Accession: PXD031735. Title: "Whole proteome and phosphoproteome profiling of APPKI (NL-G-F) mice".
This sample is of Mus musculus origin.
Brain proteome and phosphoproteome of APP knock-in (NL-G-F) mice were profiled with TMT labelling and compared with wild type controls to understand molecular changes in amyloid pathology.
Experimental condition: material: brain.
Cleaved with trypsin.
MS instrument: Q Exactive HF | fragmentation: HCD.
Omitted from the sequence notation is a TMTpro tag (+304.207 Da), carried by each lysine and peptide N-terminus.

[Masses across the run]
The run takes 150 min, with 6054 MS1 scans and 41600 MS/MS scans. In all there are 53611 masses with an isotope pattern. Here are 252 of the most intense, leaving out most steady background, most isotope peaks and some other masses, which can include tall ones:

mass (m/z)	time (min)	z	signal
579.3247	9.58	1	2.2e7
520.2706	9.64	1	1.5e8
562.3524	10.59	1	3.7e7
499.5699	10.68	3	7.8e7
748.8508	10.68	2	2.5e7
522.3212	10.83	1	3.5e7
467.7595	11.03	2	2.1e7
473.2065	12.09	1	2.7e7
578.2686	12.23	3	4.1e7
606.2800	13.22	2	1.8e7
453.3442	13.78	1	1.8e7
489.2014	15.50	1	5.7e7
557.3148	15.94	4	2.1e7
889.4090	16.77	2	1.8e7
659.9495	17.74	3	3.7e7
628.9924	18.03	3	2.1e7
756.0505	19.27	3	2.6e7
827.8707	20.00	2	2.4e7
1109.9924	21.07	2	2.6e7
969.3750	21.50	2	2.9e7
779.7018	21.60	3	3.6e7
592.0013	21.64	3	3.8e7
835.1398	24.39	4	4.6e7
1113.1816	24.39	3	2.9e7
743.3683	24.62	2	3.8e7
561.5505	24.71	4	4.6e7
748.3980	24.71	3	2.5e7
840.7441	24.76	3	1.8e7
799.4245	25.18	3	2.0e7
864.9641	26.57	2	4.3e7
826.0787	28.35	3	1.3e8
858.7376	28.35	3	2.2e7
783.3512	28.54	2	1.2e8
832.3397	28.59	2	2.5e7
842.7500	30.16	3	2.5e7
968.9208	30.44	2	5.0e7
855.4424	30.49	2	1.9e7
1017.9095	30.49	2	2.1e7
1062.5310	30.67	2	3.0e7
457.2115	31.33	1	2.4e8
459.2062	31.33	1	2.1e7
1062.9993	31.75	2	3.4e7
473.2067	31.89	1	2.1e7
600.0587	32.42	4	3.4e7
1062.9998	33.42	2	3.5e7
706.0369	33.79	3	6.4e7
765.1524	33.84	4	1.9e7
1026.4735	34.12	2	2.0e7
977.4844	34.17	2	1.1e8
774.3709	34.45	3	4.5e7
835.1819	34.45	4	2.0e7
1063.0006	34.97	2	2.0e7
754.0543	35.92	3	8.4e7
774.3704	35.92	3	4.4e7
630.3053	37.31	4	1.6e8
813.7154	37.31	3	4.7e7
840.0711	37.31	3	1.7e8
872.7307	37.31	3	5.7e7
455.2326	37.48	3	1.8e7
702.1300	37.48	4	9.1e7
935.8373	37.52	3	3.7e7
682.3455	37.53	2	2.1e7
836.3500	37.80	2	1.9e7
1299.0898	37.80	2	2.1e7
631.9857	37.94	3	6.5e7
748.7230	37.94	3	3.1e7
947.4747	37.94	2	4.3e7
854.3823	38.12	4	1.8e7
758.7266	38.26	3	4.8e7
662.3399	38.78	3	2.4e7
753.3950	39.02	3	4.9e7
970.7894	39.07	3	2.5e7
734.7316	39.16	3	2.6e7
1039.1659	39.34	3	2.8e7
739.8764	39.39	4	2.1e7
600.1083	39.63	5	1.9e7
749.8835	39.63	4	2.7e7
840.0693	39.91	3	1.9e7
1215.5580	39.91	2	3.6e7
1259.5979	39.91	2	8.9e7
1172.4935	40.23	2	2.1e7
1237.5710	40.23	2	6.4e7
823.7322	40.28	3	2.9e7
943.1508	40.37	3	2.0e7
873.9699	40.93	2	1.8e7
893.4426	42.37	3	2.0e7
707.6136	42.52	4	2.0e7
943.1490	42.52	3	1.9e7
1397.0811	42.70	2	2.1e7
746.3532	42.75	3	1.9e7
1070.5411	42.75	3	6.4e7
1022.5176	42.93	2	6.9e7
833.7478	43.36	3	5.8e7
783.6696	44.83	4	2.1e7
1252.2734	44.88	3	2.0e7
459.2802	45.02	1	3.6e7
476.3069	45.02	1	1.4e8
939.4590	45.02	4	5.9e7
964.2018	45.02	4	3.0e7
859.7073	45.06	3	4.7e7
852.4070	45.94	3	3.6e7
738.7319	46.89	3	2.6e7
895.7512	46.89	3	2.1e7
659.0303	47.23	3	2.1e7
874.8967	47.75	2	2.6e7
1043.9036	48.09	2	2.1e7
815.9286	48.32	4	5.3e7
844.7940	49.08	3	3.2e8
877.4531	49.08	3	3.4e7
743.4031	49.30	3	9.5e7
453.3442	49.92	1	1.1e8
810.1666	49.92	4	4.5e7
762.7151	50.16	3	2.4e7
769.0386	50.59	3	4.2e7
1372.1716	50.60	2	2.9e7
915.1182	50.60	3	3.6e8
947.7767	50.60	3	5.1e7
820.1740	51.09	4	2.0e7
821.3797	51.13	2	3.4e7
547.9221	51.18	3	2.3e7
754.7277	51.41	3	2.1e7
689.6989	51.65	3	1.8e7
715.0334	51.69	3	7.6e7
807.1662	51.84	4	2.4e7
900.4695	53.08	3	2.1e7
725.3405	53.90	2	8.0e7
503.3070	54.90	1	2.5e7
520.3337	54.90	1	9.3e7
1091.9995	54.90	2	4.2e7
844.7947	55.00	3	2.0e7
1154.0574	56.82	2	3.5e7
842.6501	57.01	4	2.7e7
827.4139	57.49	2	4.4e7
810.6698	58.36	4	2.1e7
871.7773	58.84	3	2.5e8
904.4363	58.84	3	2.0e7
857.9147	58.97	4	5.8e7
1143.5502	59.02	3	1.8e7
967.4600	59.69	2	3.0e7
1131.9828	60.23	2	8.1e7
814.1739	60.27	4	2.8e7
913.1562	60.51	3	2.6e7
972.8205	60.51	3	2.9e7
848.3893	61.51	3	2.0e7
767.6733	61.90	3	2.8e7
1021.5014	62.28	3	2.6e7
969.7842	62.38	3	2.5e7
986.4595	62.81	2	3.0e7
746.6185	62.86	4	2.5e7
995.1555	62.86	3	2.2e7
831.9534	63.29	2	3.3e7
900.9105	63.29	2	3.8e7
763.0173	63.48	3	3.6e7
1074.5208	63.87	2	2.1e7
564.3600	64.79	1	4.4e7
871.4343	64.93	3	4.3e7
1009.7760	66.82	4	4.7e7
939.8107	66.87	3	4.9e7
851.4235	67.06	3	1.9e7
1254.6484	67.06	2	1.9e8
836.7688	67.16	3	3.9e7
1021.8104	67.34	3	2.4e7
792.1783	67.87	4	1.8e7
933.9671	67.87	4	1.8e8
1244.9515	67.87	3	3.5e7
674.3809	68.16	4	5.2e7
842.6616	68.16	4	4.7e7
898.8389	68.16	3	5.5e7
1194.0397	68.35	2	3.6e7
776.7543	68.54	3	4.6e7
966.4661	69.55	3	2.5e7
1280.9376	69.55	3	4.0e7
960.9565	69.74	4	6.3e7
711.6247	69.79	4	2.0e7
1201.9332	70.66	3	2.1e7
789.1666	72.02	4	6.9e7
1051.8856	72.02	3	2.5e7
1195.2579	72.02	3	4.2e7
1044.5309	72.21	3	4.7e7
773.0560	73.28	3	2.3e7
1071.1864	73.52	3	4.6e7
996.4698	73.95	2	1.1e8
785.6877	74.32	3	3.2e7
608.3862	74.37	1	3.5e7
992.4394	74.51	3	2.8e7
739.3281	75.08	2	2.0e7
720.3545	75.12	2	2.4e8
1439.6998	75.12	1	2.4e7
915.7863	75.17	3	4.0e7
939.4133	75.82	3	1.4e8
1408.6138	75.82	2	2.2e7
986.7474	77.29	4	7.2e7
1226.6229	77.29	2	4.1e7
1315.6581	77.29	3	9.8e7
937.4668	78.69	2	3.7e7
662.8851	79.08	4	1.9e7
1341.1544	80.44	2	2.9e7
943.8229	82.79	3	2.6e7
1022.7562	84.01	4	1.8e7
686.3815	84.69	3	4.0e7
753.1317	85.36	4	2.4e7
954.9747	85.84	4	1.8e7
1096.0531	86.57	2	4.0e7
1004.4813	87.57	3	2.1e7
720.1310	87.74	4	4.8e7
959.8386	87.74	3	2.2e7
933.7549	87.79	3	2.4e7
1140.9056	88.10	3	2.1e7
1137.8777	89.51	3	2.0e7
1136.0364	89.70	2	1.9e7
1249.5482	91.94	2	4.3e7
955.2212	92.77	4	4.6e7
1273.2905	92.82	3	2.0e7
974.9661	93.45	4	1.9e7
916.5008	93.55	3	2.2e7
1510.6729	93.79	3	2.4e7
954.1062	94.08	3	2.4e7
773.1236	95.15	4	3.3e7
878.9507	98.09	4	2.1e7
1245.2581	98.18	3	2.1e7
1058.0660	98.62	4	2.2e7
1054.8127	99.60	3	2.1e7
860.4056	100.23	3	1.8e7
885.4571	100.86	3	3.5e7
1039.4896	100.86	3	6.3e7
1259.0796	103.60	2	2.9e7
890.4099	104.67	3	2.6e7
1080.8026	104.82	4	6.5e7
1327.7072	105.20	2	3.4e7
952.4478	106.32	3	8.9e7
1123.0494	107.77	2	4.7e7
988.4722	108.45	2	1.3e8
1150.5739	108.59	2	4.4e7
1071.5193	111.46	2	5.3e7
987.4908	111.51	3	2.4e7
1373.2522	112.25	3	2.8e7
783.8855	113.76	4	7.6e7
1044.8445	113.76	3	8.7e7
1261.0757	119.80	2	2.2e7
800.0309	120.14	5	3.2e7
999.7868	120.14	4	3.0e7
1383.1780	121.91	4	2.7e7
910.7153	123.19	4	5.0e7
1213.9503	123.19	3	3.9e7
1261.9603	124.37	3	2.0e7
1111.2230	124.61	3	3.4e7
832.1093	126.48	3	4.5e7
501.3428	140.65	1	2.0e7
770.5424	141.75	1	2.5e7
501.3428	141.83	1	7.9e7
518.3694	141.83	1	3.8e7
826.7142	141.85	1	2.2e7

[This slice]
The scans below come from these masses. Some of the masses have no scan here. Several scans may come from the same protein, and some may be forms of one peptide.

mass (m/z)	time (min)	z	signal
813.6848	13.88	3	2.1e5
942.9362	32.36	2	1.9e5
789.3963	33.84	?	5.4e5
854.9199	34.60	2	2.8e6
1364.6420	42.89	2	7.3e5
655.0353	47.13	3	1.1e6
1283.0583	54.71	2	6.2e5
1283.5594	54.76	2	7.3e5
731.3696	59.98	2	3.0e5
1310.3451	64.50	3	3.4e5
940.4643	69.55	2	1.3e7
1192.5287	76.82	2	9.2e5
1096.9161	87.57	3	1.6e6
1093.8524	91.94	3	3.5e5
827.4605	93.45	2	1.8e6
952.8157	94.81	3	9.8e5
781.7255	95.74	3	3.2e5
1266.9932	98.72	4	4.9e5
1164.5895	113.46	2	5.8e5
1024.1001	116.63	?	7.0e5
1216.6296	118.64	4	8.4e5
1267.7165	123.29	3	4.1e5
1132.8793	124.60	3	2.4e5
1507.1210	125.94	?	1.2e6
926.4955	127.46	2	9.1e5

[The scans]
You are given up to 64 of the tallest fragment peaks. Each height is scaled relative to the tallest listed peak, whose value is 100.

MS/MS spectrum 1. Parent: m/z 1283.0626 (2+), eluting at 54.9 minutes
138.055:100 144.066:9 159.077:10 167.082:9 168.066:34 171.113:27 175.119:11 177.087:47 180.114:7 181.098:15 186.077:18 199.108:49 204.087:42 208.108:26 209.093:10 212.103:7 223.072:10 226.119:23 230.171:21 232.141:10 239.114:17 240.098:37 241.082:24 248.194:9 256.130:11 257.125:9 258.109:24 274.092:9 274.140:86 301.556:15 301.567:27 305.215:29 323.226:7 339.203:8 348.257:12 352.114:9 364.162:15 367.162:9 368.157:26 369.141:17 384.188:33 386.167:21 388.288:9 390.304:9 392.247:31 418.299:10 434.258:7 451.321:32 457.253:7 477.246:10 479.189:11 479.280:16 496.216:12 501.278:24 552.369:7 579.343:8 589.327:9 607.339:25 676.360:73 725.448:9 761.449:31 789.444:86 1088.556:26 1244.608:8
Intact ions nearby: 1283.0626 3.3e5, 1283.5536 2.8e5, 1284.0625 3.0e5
Rank 1: SSQS[+79.9663]LPSDSS[+79.9663]PQLQQEQPTG
Confidence: 0.80
Lower-ranked matches: none close
Peak assignments: 159.077 is y2-H2O | 177.087 is y2 | 256.130 is y3-H2O | 274.140 is y3 | 305.215 is whole tag | 339.203 is internal PQL | 368.157 is internal QQE-H2O | 384.188 is y4-H2O | 386.167 is internal QQE | 392.247 is b1 | 479.280 is b2 | 579.343 is a3 | 589.327 is b3-H2O | 607.339 is b3 | 676.360 is b4-H3PO4 | 789.444 is b5-H3PO4 | 1088.556 is b8-H3PO4

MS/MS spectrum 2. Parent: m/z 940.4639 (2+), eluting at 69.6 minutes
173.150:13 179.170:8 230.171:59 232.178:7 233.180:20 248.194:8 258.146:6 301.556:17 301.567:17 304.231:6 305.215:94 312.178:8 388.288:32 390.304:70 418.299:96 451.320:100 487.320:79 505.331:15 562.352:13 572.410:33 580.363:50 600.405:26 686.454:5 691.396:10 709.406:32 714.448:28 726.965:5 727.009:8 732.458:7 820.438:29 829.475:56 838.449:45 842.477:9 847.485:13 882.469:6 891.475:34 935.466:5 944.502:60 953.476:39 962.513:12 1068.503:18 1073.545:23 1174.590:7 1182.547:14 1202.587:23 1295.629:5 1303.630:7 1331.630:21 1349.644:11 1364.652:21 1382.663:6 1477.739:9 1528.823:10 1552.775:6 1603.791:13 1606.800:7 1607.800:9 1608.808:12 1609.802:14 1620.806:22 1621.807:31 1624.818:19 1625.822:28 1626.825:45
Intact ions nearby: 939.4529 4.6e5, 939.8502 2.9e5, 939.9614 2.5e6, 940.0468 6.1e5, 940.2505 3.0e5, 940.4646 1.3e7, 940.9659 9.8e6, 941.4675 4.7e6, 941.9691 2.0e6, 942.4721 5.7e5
Rank 1: IS[+79.9663]LNDDEEEK
Confidence: 0.99
Lower-ranked matches: none close
Peak assignments: 305.215 is whole tag | 390.304 is a1 | 418.299 is b1 | 451.320 is y1 | 487.320 is b2-H3PO4 | 562.352 is y2-H2O | 580.363 is y2 | 600.405 is b3-H3PO4 | 691.396 is y3-H2O | 709.406 is y3 | 714.448 is b4-H3PO4 | 820.438 is y4-H2O | 829.475 is b5-H3PO4 | 838.449 is y4 | 891.475 is precursor-H3PO4^2 | 935.466 is y5-H2O | 944.502 is b6-H3PO4 | 953.476 is y5 | 1068.503 is y6 | 1073.545 is b7-H3PO4 | 1182.547 is y7 | 1202.587 is b8-H3PO4 | 1295.629 is y8 | 1331.630 is b9-H3PO4 | 1364.652 is y9-H3PO4

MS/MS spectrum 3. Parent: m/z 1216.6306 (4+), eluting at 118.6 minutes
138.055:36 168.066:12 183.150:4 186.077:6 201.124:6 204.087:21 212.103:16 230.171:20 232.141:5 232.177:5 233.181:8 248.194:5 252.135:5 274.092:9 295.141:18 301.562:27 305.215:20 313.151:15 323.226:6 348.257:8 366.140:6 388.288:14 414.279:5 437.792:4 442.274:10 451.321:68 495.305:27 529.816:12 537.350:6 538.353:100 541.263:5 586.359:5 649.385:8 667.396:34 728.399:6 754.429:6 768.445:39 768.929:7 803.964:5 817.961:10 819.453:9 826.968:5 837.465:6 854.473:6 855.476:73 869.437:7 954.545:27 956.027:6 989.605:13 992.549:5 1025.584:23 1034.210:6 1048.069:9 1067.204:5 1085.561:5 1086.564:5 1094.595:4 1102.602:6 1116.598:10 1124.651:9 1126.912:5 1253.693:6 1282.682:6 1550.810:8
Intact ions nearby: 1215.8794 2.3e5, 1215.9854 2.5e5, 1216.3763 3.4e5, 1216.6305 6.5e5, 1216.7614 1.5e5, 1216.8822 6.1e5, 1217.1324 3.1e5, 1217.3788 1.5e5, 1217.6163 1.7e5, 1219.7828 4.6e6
Rank 1: HKDS[+79.9663]LSNYVFQGQHPLTLNESNPNTVEVAVSTESK with an M+1 precursor
Confidence: 0.90
Lower-ranked matches: none close
Peak assignments: 201.124 is internal LS | 212.103 is internal NP | 295.141 is internal PNT-H2O | 305.215 is whole tag | 313.151 is internal PNT | 414.279 is a1 | 437.792 is b2^2 | 442.274 is b1 | 451.321 is y1 | 495.305 is b3^2 | 529.816 is b4-H3PO4^2 | 538.353 is y2 | 541.263 is internal PNTVE | 586.359 is b5-H3PO4^2 | 649.385 is y3-H2O | 667.396 is y3 | 768.445 is y4 | 817.961 is b9-H3PO4^2 | 837.465 is y5-H2O | 855.476 is y5 | 954.545 is y6 | 989.605 is b3 | 1025.584 is y7 | 1048.069 is b13-H3PO4^2 | 1116.598 is b14-H3PO4^2 | 1124.651 is y8 | 1253.693 is y9

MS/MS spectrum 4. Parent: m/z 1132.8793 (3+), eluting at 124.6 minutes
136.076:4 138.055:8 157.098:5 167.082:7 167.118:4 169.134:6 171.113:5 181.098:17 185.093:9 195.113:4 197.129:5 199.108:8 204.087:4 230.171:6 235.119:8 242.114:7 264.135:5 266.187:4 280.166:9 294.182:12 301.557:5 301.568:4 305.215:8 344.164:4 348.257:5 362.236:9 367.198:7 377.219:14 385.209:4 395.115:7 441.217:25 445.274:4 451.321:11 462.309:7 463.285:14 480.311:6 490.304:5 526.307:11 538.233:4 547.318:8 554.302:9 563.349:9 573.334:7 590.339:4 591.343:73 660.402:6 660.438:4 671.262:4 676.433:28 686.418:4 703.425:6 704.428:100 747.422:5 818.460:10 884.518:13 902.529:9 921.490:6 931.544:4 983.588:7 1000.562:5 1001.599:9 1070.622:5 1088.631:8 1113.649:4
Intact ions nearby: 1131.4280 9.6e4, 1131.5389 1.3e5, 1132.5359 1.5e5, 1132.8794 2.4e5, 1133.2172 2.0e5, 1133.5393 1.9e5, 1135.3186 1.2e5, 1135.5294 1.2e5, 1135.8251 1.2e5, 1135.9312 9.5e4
Rank 1: ALEEALS[+79.9663]IQASPSSPPAAFGS[+79.9663]PEGVGGHLR
Confidence: 0.25
Lower-ranked matches: ALEEALS[+79.9663]IQAS[+79.9663]PSSPPAAFGSPEGVGGHLR - 0.05; ALEEALSIQAS[+79.9663]PSSPPAAFGS[+79.9663]PEGVGGHLR - 0.05; ALEEALS[+79.9663]IQASPSS[+79.9663]PPAAFGSPEGVGGHLR - 0.05
Same sequence; the site is what is uncertain.
Peak assignments, taking the likeliest candidate: 305.215 is whole tag | 348.257 is a1 | 747.422 is b4 | 818.460 is b5 | 921.490 is y9 | 931.544 is b6 | 1000.562 is b7-H3PO4 | 1113.649 is b8-H3PO4

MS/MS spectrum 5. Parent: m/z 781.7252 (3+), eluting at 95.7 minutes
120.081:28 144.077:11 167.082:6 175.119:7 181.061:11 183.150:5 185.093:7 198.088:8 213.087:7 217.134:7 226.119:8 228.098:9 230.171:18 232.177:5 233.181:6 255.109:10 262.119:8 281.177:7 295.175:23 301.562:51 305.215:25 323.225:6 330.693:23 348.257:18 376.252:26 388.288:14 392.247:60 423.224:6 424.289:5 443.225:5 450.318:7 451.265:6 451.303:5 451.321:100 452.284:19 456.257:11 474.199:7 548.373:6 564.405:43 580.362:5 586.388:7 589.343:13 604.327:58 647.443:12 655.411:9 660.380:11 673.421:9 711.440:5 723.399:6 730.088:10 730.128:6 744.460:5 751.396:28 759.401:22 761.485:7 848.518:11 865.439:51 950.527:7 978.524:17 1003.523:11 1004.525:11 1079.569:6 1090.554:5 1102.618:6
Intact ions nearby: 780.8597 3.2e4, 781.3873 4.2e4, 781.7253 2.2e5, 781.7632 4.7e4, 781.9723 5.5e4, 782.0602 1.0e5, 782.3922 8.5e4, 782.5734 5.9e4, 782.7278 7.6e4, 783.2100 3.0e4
Rank 1: SPDFNLTGSQS[+79.9663]NM[+15.9949]LK
Confidence: 0.65
Lower-ranked matches: SPDFNLTGS[+79.9663]QSNM[+15.9949]LK - 0.30
Same sequence; the site is what is uncertain.
Peak assignments, taking the likeliest candidate: 120.081 is imm(F) | 185.093 is internal PD-CO | 213.087 is internal PD | 262.119 is internal FN | 305.215 is whole tag | 392.247 is b1 | 451.321 is y1 | 474.199 is internal PDFN | 564.405 is y2 | 604.327 is b3 | 647.443 is y3-CH4SO | 711.440 is y3 | 723.399 is a4 | 751.396 is b4 | 761.485 is y4-CH4SO | 865.439 is b5 | 950.527 is a6 | 978.524 is b6 | 1079.569 is b7

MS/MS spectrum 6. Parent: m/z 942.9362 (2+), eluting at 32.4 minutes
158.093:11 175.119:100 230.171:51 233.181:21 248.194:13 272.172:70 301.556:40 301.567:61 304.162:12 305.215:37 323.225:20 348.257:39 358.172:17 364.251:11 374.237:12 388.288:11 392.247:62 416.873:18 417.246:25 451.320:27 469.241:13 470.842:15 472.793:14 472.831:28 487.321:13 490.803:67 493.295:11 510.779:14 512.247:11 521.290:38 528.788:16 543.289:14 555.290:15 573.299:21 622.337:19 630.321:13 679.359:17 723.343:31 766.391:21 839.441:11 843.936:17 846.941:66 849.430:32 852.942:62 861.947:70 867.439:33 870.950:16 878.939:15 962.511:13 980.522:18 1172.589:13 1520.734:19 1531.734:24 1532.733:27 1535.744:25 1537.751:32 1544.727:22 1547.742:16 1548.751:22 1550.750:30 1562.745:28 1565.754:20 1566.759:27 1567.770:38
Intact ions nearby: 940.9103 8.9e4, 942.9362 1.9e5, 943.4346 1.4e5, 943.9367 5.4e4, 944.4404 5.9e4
Rank 1: SETGSTISM[+15.9949]SS[+79.9663]LER
Confidence: 0.65
Lower-ranked matches: SETGSTISM[+15.9949]S[+79.9663]SLER - 0.30; SETGSTIS[+79.9663]M[+15.9949]SSLER - 0.05
Same sequence; the site is what is uncertain.
Peak assignments, taking the likeliest candidate: 158.093 is y1-NH3 | 175.119 is y1 | 304.162 is y2 | 305.215 is whole tag | 364.251 is a1 | 392.247 is b1 | 417.246 is y3 | 493.295 is a2 | 521.290 is b2 | 573.299 is y5-H3PO4 | 622.337 is b3 | 679.359 is b4 | 766.391 is b5 | 839.441 is a6 | 849.430 is b6-H2O | 867.439 is b6 | 962.511 is b7-H2O | 980.522 is b7

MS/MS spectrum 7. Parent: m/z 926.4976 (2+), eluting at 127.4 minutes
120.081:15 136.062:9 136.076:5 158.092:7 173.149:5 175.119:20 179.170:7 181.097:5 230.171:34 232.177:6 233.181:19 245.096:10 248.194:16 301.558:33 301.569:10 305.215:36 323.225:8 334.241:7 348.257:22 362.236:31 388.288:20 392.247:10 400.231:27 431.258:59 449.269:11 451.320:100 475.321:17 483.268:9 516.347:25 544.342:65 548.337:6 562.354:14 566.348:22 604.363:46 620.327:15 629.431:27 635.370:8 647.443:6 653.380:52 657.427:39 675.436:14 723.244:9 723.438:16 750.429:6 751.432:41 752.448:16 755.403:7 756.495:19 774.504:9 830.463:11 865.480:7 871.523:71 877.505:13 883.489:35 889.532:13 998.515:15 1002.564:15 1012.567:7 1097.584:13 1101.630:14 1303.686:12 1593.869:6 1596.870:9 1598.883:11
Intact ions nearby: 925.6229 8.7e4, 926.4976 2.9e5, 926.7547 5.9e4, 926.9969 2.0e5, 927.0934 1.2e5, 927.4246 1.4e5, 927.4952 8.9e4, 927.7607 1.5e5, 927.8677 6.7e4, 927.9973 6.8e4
Rank 1: GS[+79.9663]LIVDMVSDK
Confidence: 0.99
Lower-ranked matches: none close
Peak assignments: 305.215 is whole tag | 334.241 is a1 | 362.236 is b1 | 431.258 is b2-H3PO4 | 451.320 is y1 | 544.342 is b3-H3PO4 | 548.337 is y2-H2O | 566.348 is y2 | 635.370 is y3-H2O | 653.380 is y3 | 657.427 is b4-H3PO4 | 752.448 is y4 | 755.403 is b4 | 756.495 is b5-H3PO4 | 865.480 is y5-H2O | 871.523 is b6-H3PO4 | 877.505 is precursor-H3PO4^2 | 883.489 is y5 | 998.515 is y6 | 1002.564 is b7-H3PO4 | 1097.584 is y7 | 1101.630 is b8-H3PO4 | 1303.686 is b10-H3PO4

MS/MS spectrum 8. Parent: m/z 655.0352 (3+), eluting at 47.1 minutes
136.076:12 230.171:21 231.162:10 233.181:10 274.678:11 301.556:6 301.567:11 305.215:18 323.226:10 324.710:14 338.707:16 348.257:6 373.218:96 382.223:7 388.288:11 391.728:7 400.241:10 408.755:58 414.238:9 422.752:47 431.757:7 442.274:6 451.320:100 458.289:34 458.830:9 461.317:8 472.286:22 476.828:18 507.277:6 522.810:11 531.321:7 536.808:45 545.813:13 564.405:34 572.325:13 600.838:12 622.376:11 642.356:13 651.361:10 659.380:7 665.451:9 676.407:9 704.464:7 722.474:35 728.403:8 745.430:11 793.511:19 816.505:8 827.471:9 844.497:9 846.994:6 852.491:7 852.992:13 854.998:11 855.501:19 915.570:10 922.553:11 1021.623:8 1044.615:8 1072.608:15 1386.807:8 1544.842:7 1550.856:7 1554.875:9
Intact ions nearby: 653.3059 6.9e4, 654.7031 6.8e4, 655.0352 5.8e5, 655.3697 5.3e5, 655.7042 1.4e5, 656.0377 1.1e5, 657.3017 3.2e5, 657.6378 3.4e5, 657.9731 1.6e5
Rank 1: RSQS[+79.9663]VVEAGTLK
Confidence: 0.99
Lower-ranked matches: none close
Peak assignments: 231.162 is b1^2 | 274.678 is b2^2 | 305.215 is whole tag | 338.707 is b3^2 | 373.218 is b4-H3PO4^2 | 422.752 is b5-H3PO4^2 | 451.320 is y1 | 461.317 is b1 | 472.286 is b6-H3PO4^2 | 531.321 is b2-NH3 | 536.808 is b7-H3PO4^2 | 564.405 is y2 | 572.325 is b8-H3PO4^2 | 600.838 is b9-H3PO4^2 | 622.376 is precursor-H3PO4^3 | 651.361 is b10-H3PO4^2 | 659.380 is b3-NH3 | 665.451 is y3 | 676.407 is b3 | 704.464 is y4-H2O | 722.474 is y4 | 745.430 is b4-H3PO4 | 793.511 is y5 | 844.497 is b5-H3PO4 | 922.553 is y6 | 1021.623 is y7 | 1072.608 is b7-H3PO4

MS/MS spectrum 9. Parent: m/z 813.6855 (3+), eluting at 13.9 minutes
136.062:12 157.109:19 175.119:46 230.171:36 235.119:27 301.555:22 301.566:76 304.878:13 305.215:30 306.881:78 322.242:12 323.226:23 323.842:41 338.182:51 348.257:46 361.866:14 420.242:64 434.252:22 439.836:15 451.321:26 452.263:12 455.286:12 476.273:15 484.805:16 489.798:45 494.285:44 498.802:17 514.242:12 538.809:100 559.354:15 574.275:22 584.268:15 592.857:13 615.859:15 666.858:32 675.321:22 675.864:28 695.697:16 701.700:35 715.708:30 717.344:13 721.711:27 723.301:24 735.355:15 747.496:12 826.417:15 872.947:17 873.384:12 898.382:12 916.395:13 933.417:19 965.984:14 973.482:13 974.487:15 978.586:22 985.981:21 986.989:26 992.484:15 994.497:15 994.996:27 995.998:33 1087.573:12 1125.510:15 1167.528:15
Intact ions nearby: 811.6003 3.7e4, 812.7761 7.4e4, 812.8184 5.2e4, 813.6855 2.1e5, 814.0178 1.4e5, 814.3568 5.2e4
Rank 1: not identified

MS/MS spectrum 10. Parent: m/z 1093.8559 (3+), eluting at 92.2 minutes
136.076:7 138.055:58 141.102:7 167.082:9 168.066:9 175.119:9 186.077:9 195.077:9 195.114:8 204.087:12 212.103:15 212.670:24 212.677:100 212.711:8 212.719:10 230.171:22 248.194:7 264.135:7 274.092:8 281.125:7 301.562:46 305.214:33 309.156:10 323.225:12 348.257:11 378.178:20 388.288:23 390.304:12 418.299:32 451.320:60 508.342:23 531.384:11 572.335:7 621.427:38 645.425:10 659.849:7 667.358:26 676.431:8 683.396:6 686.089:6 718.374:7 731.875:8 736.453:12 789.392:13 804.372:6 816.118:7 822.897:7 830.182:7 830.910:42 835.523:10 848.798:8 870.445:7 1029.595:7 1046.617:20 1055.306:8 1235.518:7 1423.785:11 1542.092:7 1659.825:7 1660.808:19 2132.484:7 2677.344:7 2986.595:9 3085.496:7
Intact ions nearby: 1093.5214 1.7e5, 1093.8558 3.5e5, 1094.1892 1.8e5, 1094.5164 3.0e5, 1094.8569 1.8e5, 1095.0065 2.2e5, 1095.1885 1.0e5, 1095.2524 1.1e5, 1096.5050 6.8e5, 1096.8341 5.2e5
Rank 1: LLNSTNRDDEDT[+79.9663]PPNS[+79.9663]PNVDLGK
Confidence: 0.99
Lower-ranked matches: none close
Peak assignments: 305.214 is whole tag | 309.156 is internal PPN | 390.304 is a1 | 418.299 is b1 | 451.320 is y1 | 508.342 is y2 | 531.384 is b2 | 621.427 is y3 | 645.425 is b3 | 667.358 is b9^2 | 731.875 is b10^2 | 736.453 is y4 | 789.392 is b11^2 | 830.910 is b12-H3PO4^2 | 835.523 is y5 | 1029.595 is y7-NH3 | 1046.617 is y7 | 1423.785 is y11-H3PO4 | 1660.808 is b12-H3PO4

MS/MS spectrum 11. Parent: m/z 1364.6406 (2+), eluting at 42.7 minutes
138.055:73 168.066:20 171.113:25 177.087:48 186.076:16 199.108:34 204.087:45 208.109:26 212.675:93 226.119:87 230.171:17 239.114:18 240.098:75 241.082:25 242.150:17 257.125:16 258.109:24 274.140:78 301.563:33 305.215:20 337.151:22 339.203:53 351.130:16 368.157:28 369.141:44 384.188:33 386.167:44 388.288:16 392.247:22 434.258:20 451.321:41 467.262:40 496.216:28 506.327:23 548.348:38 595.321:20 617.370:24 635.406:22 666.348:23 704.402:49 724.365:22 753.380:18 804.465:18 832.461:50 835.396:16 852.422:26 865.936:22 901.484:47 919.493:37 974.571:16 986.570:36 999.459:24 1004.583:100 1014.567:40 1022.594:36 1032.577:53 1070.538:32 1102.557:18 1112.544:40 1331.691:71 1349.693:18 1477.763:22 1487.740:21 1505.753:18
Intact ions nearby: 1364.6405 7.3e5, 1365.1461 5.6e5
Rank 1: SRS[+79.9663]SQSLPSDSSPQLQQEQPTG
Confidence: 0.75
Lower-ranked matches: SRSS[+79.9663]QSLPSDSSPQLQQEQPTG - 0.20
Same sequence; the site is what is uncertain.
Peak assignments, taking the likeliest candidate: 177.087 is y2 | 274.140 is y3 | 305.215 is whole tag | 339.203 is internal PQL | 368.157 is internal QQE-H2O | 384.188 is y4-H2O | 386.167 is internal QQE | 392.247 is b1 | 467.262 is internal PQLQ | 548.348 is b2 | 595.321 is internal PQLQQ | 617.370 is b3-H3PO4 | 704.402 is b4-H3PO4 | 724.365 is internal PQLQQE | 753.380 is b12-H3PO4^2 | 832.461 is b5-H3PO4 | 865.936 is b14-H3PO4^2 | 919.493 is b6-H3PO4 | 999.459 is b6-H2O | 1032.577 is b7-H3PO4 | 1112.544 is b7-H2O | 1331.691 is b10-H3PO4 | 1505.753 is b12-H3PO4

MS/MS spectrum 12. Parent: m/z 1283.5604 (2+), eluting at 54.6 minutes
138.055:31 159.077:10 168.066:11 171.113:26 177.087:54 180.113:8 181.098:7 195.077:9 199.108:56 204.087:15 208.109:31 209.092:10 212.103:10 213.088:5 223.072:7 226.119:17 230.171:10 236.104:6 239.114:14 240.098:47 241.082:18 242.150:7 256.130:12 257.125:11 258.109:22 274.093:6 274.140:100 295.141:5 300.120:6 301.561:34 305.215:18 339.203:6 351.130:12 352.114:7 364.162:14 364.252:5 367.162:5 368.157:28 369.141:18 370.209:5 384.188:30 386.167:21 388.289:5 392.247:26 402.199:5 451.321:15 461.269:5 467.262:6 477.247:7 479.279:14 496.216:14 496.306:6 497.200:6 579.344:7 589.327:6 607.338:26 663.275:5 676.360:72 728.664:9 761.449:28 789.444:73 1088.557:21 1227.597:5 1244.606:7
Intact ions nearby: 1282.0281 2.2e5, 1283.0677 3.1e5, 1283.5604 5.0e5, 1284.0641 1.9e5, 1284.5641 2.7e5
Rank 1: SSQS[+79.9663]LPSDSS[+79.9663]PQLQQEQPTG with an M+1 precursor
Confidence: 0.80
Lower-ranked matches: SSQS[+79.9663]LPSDS[+79.9663]SPQLQQEQPTG with an M+1 precursor - 0.05
Same sequence; the site is what is uncertain.
Peak assignments, taking the likeliest candidate: 159.077 is y2-H2O | 171.113 is internal PT-CO | 177.087 is y2 | 181.098 is internal PT-H2O | 199.108 is internal PT | 226.119 is internal PQ | 240.098 is internal QE-H2O | 242.150 is internal QL | 256.130 is y3-H2O | 257.125 is internal QQ | 258.109 is internal QE | 274.140 is y3 | 300.120 is internal PSD | 305.215 is whole tag | 339.203 is internal PQL | 364.252 is a1 | 368.157 is internal QQE-H2O | 370.209 is internal QLQ | 384.188 is y4-H2O | 386.167 is internal QQE | 392.247 is b1 | 402.199 is y4 | 461.269 is b2-H2O | 467.262 is internal PQLQ | 479.279 is b2 | 579.344 is a3 | 589.327 is b3-H2O | 607.338 is b3 | 676.360 is b4-H3PO4 | 789.444 is b5-H3PO4 | 1088.557 is b8-H3PO4

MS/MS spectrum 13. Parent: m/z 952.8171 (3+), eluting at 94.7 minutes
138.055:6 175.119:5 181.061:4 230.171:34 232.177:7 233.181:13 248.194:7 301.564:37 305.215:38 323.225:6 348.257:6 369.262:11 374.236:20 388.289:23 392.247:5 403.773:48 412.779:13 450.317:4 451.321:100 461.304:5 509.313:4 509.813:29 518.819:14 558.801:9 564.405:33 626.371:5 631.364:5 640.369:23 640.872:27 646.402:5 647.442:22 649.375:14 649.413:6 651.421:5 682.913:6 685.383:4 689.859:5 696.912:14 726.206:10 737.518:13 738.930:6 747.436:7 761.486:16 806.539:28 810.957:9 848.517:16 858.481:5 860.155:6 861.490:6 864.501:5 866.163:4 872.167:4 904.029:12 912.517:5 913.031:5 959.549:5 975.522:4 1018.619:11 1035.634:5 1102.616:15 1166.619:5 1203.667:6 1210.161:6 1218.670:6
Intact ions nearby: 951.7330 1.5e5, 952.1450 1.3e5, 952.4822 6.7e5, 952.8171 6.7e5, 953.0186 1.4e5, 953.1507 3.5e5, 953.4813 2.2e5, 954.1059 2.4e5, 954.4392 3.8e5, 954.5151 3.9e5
Rank 1: KS[+79.9663]PDFNLTGS[+79.9663]QSNM[+15.9949]LK with an M+1 precursor
Confidence: 0.85
Lower-ranked matches: none close
Peak assignments: 305.215 is whole tag | 369.262 is b1^2 | 403.773 is b2-H3PO4^2 | 451.321 is y1 | 509.813 is b4-H3PO4^2 | 558.801 is b4^2 | 564.405 is y2 | 640.369 is b6-H3PO4^2 | 640.872 is b6-H3PO4^2 M+1 | 647.442 is y3-CH4SO | 696.912 is b7-H3PO4^2 | 737.518 is b1 | 747.436 is b8-H3PO4^2 | 761.486 is y4-CH4SO | 806.539 is b2-H3PO4 | 848.517 is y5-CH4SO | 912.517 is y5 | 1018.619 is b4-H3PO4 | 1166.619 is y8-H3PO4

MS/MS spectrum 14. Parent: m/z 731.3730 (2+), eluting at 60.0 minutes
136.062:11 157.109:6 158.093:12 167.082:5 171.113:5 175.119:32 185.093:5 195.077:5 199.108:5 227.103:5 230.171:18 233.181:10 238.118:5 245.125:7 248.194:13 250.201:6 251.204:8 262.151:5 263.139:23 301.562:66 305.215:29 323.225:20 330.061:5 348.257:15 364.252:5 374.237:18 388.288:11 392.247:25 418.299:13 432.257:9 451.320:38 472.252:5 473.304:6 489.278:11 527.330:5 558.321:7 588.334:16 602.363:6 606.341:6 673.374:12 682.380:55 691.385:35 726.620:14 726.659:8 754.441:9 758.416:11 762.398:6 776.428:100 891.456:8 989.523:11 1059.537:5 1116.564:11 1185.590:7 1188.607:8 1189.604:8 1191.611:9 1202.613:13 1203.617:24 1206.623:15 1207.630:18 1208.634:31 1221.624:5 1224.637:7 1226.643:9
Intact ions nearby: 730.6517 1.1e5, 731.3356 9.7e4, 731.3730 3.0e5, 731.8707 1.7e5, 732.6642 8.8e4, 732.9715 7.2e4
Rank 1: S[+79.9663]VDSSLGGLSR
Confidence: 0.90
Lower-ranked matches: none close
Peak assignments: 157.109 is y1-H2O | 158.093 is y1-NH3 | 175.119 is y1 | 245.125 is y2-NH3 | 262.151 is y2 | 305.215 is whole tag | 432.257 is y4 | 472.252 is y5-NH3 | 473.304 is b2-H3PO4 | 489.278 is y5 | 588.334 is b3-H3PO4 | 602.363 is y6 | 682.380 is precursor-H3PO4^2 | 758.416 is y8-H2O | 762.398 is b5-H3PO4 | 776.428 is y8 | 891.456 is y9 | 989.523 is b8-H3PO4

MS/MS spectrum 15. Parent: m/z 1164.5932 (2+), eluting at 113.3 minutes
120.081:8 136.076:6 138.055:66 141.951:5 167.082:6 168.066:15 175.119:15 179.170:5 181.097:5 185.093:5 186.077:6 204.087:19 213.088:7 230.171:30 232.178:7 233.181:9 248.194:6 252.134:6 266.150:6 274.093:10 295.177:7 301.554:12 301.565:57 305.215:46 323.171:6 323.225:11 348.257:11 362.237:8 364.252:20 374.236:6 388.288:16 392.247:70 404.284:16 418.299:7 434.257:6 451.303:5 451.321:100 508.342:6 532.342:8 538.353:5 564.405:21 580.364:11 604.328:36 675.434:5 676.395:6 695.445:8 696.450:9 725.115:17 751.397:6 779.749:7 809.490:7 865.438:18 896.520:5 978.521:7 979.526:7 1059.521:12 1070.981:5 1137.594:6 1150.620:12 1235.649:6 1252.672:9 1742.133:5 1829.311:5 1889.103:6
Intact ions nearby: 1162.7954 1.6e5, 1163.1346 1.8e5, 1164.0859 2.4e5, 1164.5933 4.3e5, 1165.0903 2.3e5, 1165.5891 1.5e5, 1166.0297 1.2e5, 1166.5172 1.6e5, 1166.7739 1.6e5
Rank 1: SPDFNLTGS[+79.9663]QSNMLK with an M+1 precursor
Confidence: 0.75
Lower-ranked matches: SPDFNLT[+79.9663]GSQSNMLK with an M+1 precursor - 0.20
Same sequence; the site is what is uncertain.
Peak assignments, taking the likeliest candidate: 120.081 is imm(F) | 305.215 is whole tag | 364.252 is a1 | 392.247 is b1 | 451.321 is y1 | 564.405 is y2 | 604.328 is b3 | 695.445 is y3 | 696.450 is y3 M+1 | 751.397 is b4 | 809.490 is y4 | 865.438 is b5 | 896.520 is y5 | 978.521 is b6 | 979.526 is b6 M+1 | 1150.620 is y8-H3PO4

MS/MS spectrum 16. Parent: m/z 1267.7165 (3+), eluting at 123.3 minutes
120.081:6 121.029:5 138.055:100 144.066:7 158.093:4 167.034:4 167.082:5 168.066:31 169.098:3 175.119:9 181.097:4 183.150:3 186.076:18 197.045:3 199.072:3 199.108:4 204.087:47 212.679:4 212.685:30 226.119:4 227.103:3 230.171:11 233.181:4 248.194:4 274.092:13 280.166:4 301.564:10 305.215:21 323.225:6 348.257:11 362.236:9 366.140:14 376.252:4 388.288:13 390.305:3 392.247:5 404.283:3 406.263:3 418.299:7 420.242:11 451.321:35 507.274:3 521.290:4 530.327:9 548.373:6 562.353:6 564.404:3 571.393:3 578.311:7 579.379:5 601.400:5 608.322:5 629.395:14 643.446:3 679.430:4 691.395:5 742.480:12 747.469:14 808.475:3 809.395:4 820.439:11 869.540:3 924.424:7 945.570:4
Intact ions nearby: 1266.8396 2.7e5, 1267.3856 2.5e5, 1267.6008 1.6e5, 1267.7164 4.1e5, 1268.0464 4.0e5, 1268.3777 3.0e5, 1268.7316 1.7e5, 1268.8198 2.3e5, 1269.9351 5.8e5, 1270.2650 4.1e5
Rank 1: GPAVLPEPLKPQAAFPQQPS[+79.9663]LPTPAQK with an M+1 precursor
Confidence: 0.70
Lower-ranked matches: GPAVLPEPLKPQAAFPQQPSLPT[+79.9663]PAQK with an M+1 precursor - 0.10
Same sequence; the site is what is uncertain.
Peak assignments, taking the likeliest candidate: 120.081 is imm(F) | 305.215 is whole tag | 362.236 is b1 | 451.321 is y1 | 530.327 is b3 | 562.353 is y2-NH3 | 579.379 is y2 | 601.400 is a4 | 629.395 is b4 | 742.480 is b5 | 747.469 is y4 | 945.570 is y6

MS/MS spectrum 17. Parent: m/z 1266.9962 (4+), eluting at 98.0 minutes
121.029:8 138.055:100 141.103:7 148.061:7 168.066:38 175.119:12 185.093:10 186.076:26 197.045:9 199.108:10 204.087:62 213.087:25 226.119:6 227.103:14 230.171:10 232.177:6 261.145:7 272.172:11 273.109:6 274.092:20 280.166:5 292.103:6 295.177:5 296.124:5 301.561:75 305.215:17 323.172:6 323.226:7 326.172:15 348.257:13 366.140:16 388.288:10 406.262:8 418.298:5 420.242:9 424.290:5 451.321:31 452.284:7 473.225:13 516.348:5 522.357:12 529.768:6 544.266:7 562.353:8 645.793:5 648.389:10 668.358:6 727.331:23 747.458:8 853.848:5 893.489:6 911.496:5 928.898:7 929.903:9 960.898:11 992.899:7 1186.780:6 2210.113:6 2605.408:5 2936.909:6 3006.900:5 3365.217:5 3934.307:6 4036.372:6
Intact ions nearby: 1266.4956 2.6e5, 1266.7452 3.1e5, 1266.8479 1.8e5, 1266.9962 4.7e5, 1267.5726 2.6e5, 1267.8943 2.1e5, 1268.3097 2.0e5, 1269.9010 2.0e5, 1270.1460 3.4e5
Rank 1: none found

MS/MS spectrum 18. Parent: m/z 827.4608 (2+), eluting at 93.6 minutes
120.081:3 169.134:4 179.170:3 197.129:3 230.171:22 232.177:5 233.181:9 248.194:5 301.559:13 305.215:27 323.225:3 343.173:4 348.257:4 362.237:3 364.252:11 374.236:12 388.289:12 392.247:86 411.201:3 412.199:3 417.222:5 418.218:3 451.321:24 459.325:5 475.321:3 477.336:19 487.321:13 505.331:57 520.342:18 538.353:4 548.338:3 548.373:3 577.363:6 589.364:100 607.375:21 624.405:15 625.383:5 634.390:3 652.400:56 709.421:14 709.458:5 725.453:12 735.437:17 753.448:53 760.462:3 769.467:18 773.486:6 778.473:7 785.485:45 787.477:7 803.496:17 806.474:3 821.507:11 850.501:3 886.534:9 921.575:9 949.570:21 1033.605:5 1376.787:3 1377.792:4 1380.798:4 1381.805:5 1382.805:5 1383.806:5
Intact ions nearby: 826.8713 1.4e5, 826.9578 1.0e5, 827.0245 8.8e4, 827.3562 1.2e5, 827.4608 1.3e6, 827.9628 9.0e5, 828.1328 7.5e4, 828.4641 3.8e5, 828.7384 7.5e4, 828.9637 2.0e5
Rank 1: SIFTPVS[+79.9663]SK
Confidence: 0.70
Lower-ranked matches: SIFTPVSS[+79.9663]K - 0.30
Same sequence; the site is what is uncertain.
Peak assignments, taking the likeliest candidate: 120.081 is imm(F) | 169.134 is internal PV-CO | 197.129 is internal PV | 305.215 is whole tag | 364.252 is a1 | 392.247 is b1 | 451.321 is y1 | 477.336 is a2 | 487.321 is b2-H2O | 505.331 is b2 | 520.342 is y2-H2O | 538.353 is y2 | 607.375 is y3-H3PO4 | 624.405 is a3 | 634.390 is b3-H2O | 652.400 is b3 | 725.453 is a4 | 735.437 is b4-H2O | 753.448 is b4 | 778.473 is precursor-H3PO4^2 | 803.496 is y5-H3PO4 | 850.501 is b5 | 921.575 is a6 | 949.570 is b6

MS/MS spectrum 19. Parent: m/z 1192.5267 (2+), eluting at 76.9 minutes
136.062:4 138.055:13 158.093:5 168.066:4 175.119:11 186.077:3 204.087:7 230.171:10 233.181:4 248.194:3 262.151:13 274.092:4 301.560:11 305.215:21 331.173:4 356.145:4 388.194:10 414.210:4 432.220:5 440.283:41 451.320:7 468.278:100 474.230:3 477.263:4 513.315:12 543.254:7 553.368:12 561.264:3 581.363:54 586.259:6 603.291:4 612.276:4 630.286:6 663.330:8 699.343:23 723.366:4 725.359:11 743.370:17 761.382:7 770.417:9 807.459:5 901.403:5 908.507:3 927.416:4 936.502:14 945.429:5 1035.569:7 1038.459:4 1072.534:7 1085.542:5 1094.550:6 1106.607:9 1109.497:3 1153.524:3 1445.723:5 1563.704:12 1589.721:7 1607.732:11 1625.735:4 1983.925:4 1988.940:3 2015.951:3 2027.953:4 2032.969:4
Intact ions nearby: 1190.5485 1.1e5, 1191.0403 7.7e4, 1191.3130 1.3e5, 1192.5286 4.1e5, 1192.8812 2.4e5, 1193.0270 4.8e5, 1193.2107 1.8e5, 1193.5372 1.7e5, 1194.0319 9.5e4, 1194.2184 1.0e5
Rank 1: YLPEEVAHSDIS[+79.9663]ETS[+79.9663]SR
Confidence: 0.55
Lower-ranked matches: YLPEEVAHS[+79.9663]DISETS[+79.9663]SR - 0.35
Same sequence; the site is what is uncertain.
Peak assignments, taking the likeliest candidate: 158.093 is y1-NH3 | 175.119 is y1 | 262.151 is y2 | 305.215 is whole tag | 331.173 is y3-H3PO4 | 356.145 is internal PEE | 432.220 is y4-H3PO4 | 440.283 is a1 | 468.278 is b1 | 553.368 is a2 | 561.264 is y5-H3PO4 | 581.363 is b2 | 723.366 is b10^2 | 807.459 is b4 | 908.507 is a5 | 936.502 is b5 | 1035.569 is b6 | 1106.607 is b7 | 1445.723 is b10

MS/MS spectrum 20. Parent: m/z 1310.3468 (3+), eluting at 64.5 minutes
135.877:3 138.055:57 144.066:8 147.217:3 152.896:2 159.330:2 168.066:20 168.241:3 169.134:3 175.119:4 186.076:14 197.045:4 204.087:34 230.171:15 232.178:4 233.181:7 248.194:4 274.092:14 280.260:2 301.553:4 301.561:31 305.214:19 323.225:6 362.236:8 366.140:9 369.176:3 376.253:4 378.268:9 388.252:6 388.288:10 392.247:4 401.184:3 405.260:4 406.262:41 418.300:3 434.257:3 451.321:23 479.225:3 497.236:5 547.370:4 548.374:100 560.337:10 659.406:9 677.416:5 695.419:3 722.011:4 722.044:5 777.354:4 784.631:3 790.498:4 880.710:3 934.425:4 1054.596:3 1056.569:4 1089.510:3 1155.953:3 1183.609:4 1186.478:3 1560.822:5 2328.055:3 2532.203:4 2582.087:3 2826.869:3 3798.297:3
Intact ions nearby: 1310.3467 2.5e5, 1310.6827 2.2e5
Rank 1: TPGPPSSQGS[+79.9663]PVDTQPAAQKDSSQTLEPK with an M+1 precursor
Confidence: 0.65
Lower-ranked matches: TPGPPSSQGSPVDT[+79.9663]QPAAQKDSSQTLEPK with an M+1 precursor - 0.15
Same sequence; the site is what is uncertain.
Peak assignments, taking the likeliest candidate: 305.214 is whole tag | 369.176 is internal PPSS | 378.268 is a1 | 406.262 is b1 | 451.321 is y1 | 497.236 is internal PPSSQ | 548.374 is y2 | 560.337 is b3 | 659.406 is y3-H2O | 677.416 is y3 | 790.498 is y4 | 1054.596 is y14^2 | 1056.569 is b8

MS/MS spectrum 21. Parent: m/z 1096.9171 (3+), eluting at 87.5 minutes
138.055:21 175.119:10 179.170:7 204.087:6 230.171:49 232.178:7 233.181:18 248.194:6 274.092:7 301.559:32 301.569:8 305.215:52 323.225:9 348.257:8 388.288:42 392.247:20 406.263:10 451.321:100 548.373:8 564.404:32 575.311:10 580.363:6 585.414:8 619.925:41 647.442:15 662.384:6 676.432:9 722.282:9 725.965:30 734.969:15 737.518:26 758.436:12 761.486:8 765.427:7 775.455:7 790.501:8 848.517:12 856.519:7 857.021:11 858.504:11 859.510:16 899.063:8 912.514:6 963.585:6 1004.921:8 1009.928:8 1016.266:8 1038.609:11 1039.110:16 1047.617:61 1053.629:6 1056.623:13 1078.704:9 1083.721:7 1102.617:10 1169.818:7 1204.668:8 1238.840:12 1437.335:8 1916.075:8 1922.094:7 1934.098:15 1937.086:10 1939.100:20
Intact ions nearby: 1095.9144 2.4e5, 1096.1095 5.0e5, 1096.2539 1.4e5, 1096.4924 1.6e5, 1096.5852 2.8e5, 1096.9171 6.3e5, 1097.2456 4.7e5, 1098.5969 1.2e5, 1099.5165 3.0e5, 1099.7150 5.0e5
Rank 1: KKS[+79.9663]PDFNLTGS[+79.9663]QSNM[+15.9949]LK with an M+1 precursor
Confidence: 0.70
Lower-ranked matches: KKS[+79.9663]PDFNLT[+79.9663]GSQSNM[+15.9949]LK with an M+1 precursor - 0.10
Same sequence; the site is what is uncertain.
Peak assignments, taking the likeliest candidate: 305.215 is whole tag | 451.321 is y1 | 564.404 is y2 | 585.414 is b2^2 | 619.925 is b3-H3PO4^2 | 647.442 is y3-CH4SO | 725.965 is b5-H3PO4^2 | 737.518 is b1 | 761.486 is y4-CH4SO | 848.517 is y5-CH4SO | 856.519 is b7-H3PO4^2 | 857.021 is b7-H3PO4^2 M+1 | 912.514 is y5 | 963.585 is b9-H3PO4^2 | 1169.818 is b2 | 1238.840 is b3-H3PO4

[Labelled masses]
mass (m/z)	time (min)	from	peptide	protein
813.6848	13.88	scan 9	unknown	-
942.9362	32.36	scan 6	SETGSTISM[+15.9949]SS[+79.9663]LER (site uncertain)	Adgrb3
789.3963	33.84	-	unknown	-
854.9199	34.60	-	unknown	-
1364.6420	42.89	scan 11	SRS[+79.9663]SQSLPSDSSPQLQQEQPTG (site uncertain)	Synj1
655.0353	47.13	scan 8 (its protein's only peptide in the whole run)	RSQS[+79.9663]VVEAGTLK	Clvs1 (rests on one peptide)
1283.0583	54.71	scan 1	SSQS[+79.9663]LPSDSS[+79.9663]PQLQQEQPTG (uncertain)	Synj1, if the peptide is right
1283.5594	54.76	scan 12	SSQS[+79.9663]LPSDSS[+79.9663]PQLQQEQPTG with an M+1 precursor (site uncertain)	Synj1
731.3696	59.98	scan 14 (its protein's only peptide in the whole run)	S[+79.9663]VDSSLGGLSR	Itgb1bp1 (rests on one peptide)
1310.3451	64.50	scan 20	TPGPPSSQGS[+79.9663]PVDTQPAAQKDSSQTLEPK with an M+1 precursor (uncertain)	Synj1, if the peptide is right
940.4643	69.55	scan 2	IS[+79.9663]LNDDEEEK	Adgrb3
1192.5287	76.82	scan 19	YLPEEVAHSDIS[+79.9663]ETS[+79.9663]SR (site uncertain)	Grin2a
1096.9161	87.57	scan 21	KKS[+79.9663]PDFNLTGS[+79.9663]QSNM[+15.9949]LK with an M+1 precursor (site uncertain)	Grin2a
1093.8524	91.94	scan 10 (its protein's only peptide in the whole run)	LLNSTNRDDEDT[+79.9663]PPNS[+79.9663]PNVDLGK	Fgd1 (rests on one peptide)
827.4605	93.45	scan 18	SIFTPVS[+79.9663]SK (site uncertain)	Adgrb3
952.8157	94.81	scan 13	KS[+79.9663]PDFNLTGS[+79.9663]QSNM[+15.9949]LK with an M+1 precursor	Grin2a
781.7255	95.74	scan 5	SPDFNLTGSQS[+79.9663]NM[+15.9949]LK (site uncertain)	Grin2a
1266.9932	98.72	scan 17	unknown	-
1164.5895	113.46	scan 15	SPDFNLTGS[+79.9663]QSNMLK with an M+1 precursor (site uncertain)	Grin2a
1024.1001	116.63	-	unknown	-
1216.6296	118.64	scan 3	HKDS[+79.9663]LSNYVFQGQHPLTLNESNPNTVEVAVSTESK with an M+1 precursor	Grin2a
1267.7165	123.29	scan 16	GPAVLPEPLKPQAAFPQQPS[+79.9663]LPTPAQK with an M+1 precursor (uncertain)	Synj1, if the peptide is right
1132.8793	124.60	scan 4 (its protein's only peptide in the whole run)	ALEEALS[+79.9663]IQASPSSPPAAFGS[+79.9663]PEGVGGHLR (only a guess)	Tnip1, if the peptide is right (rests on one peptide)
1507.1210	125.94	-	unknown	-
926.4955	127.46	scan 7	GS[+79.9663]LIVDMVSDK	Grin2a

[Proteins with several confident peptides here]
- Scans 2, 6 and 18: 3 peptides of Adhesion G protein-coupled receptor B3 (Adgrb3, Q80ZF8). These scans cover residues 744-752, 1219-1228 and 1401-1414 of its 1522 residues.
- Scans 3, 5, 7, 13, 15, 19 and 21: 6 peptides of Glutamate receptor ionotropic, NMDA 2A (Grin2a, P35436). These scans cover residues 880-896, 928-938, 971-1005 and 1051-1067 of its 1464 residues.
- Scans 11 and 12: 2 peptides of Synaptojanin-1 (Synj1, Q8CHC4). These scans cover residues 1288-1309 of its 1574 residues. Scans 1, 16 and 20 may belong here too.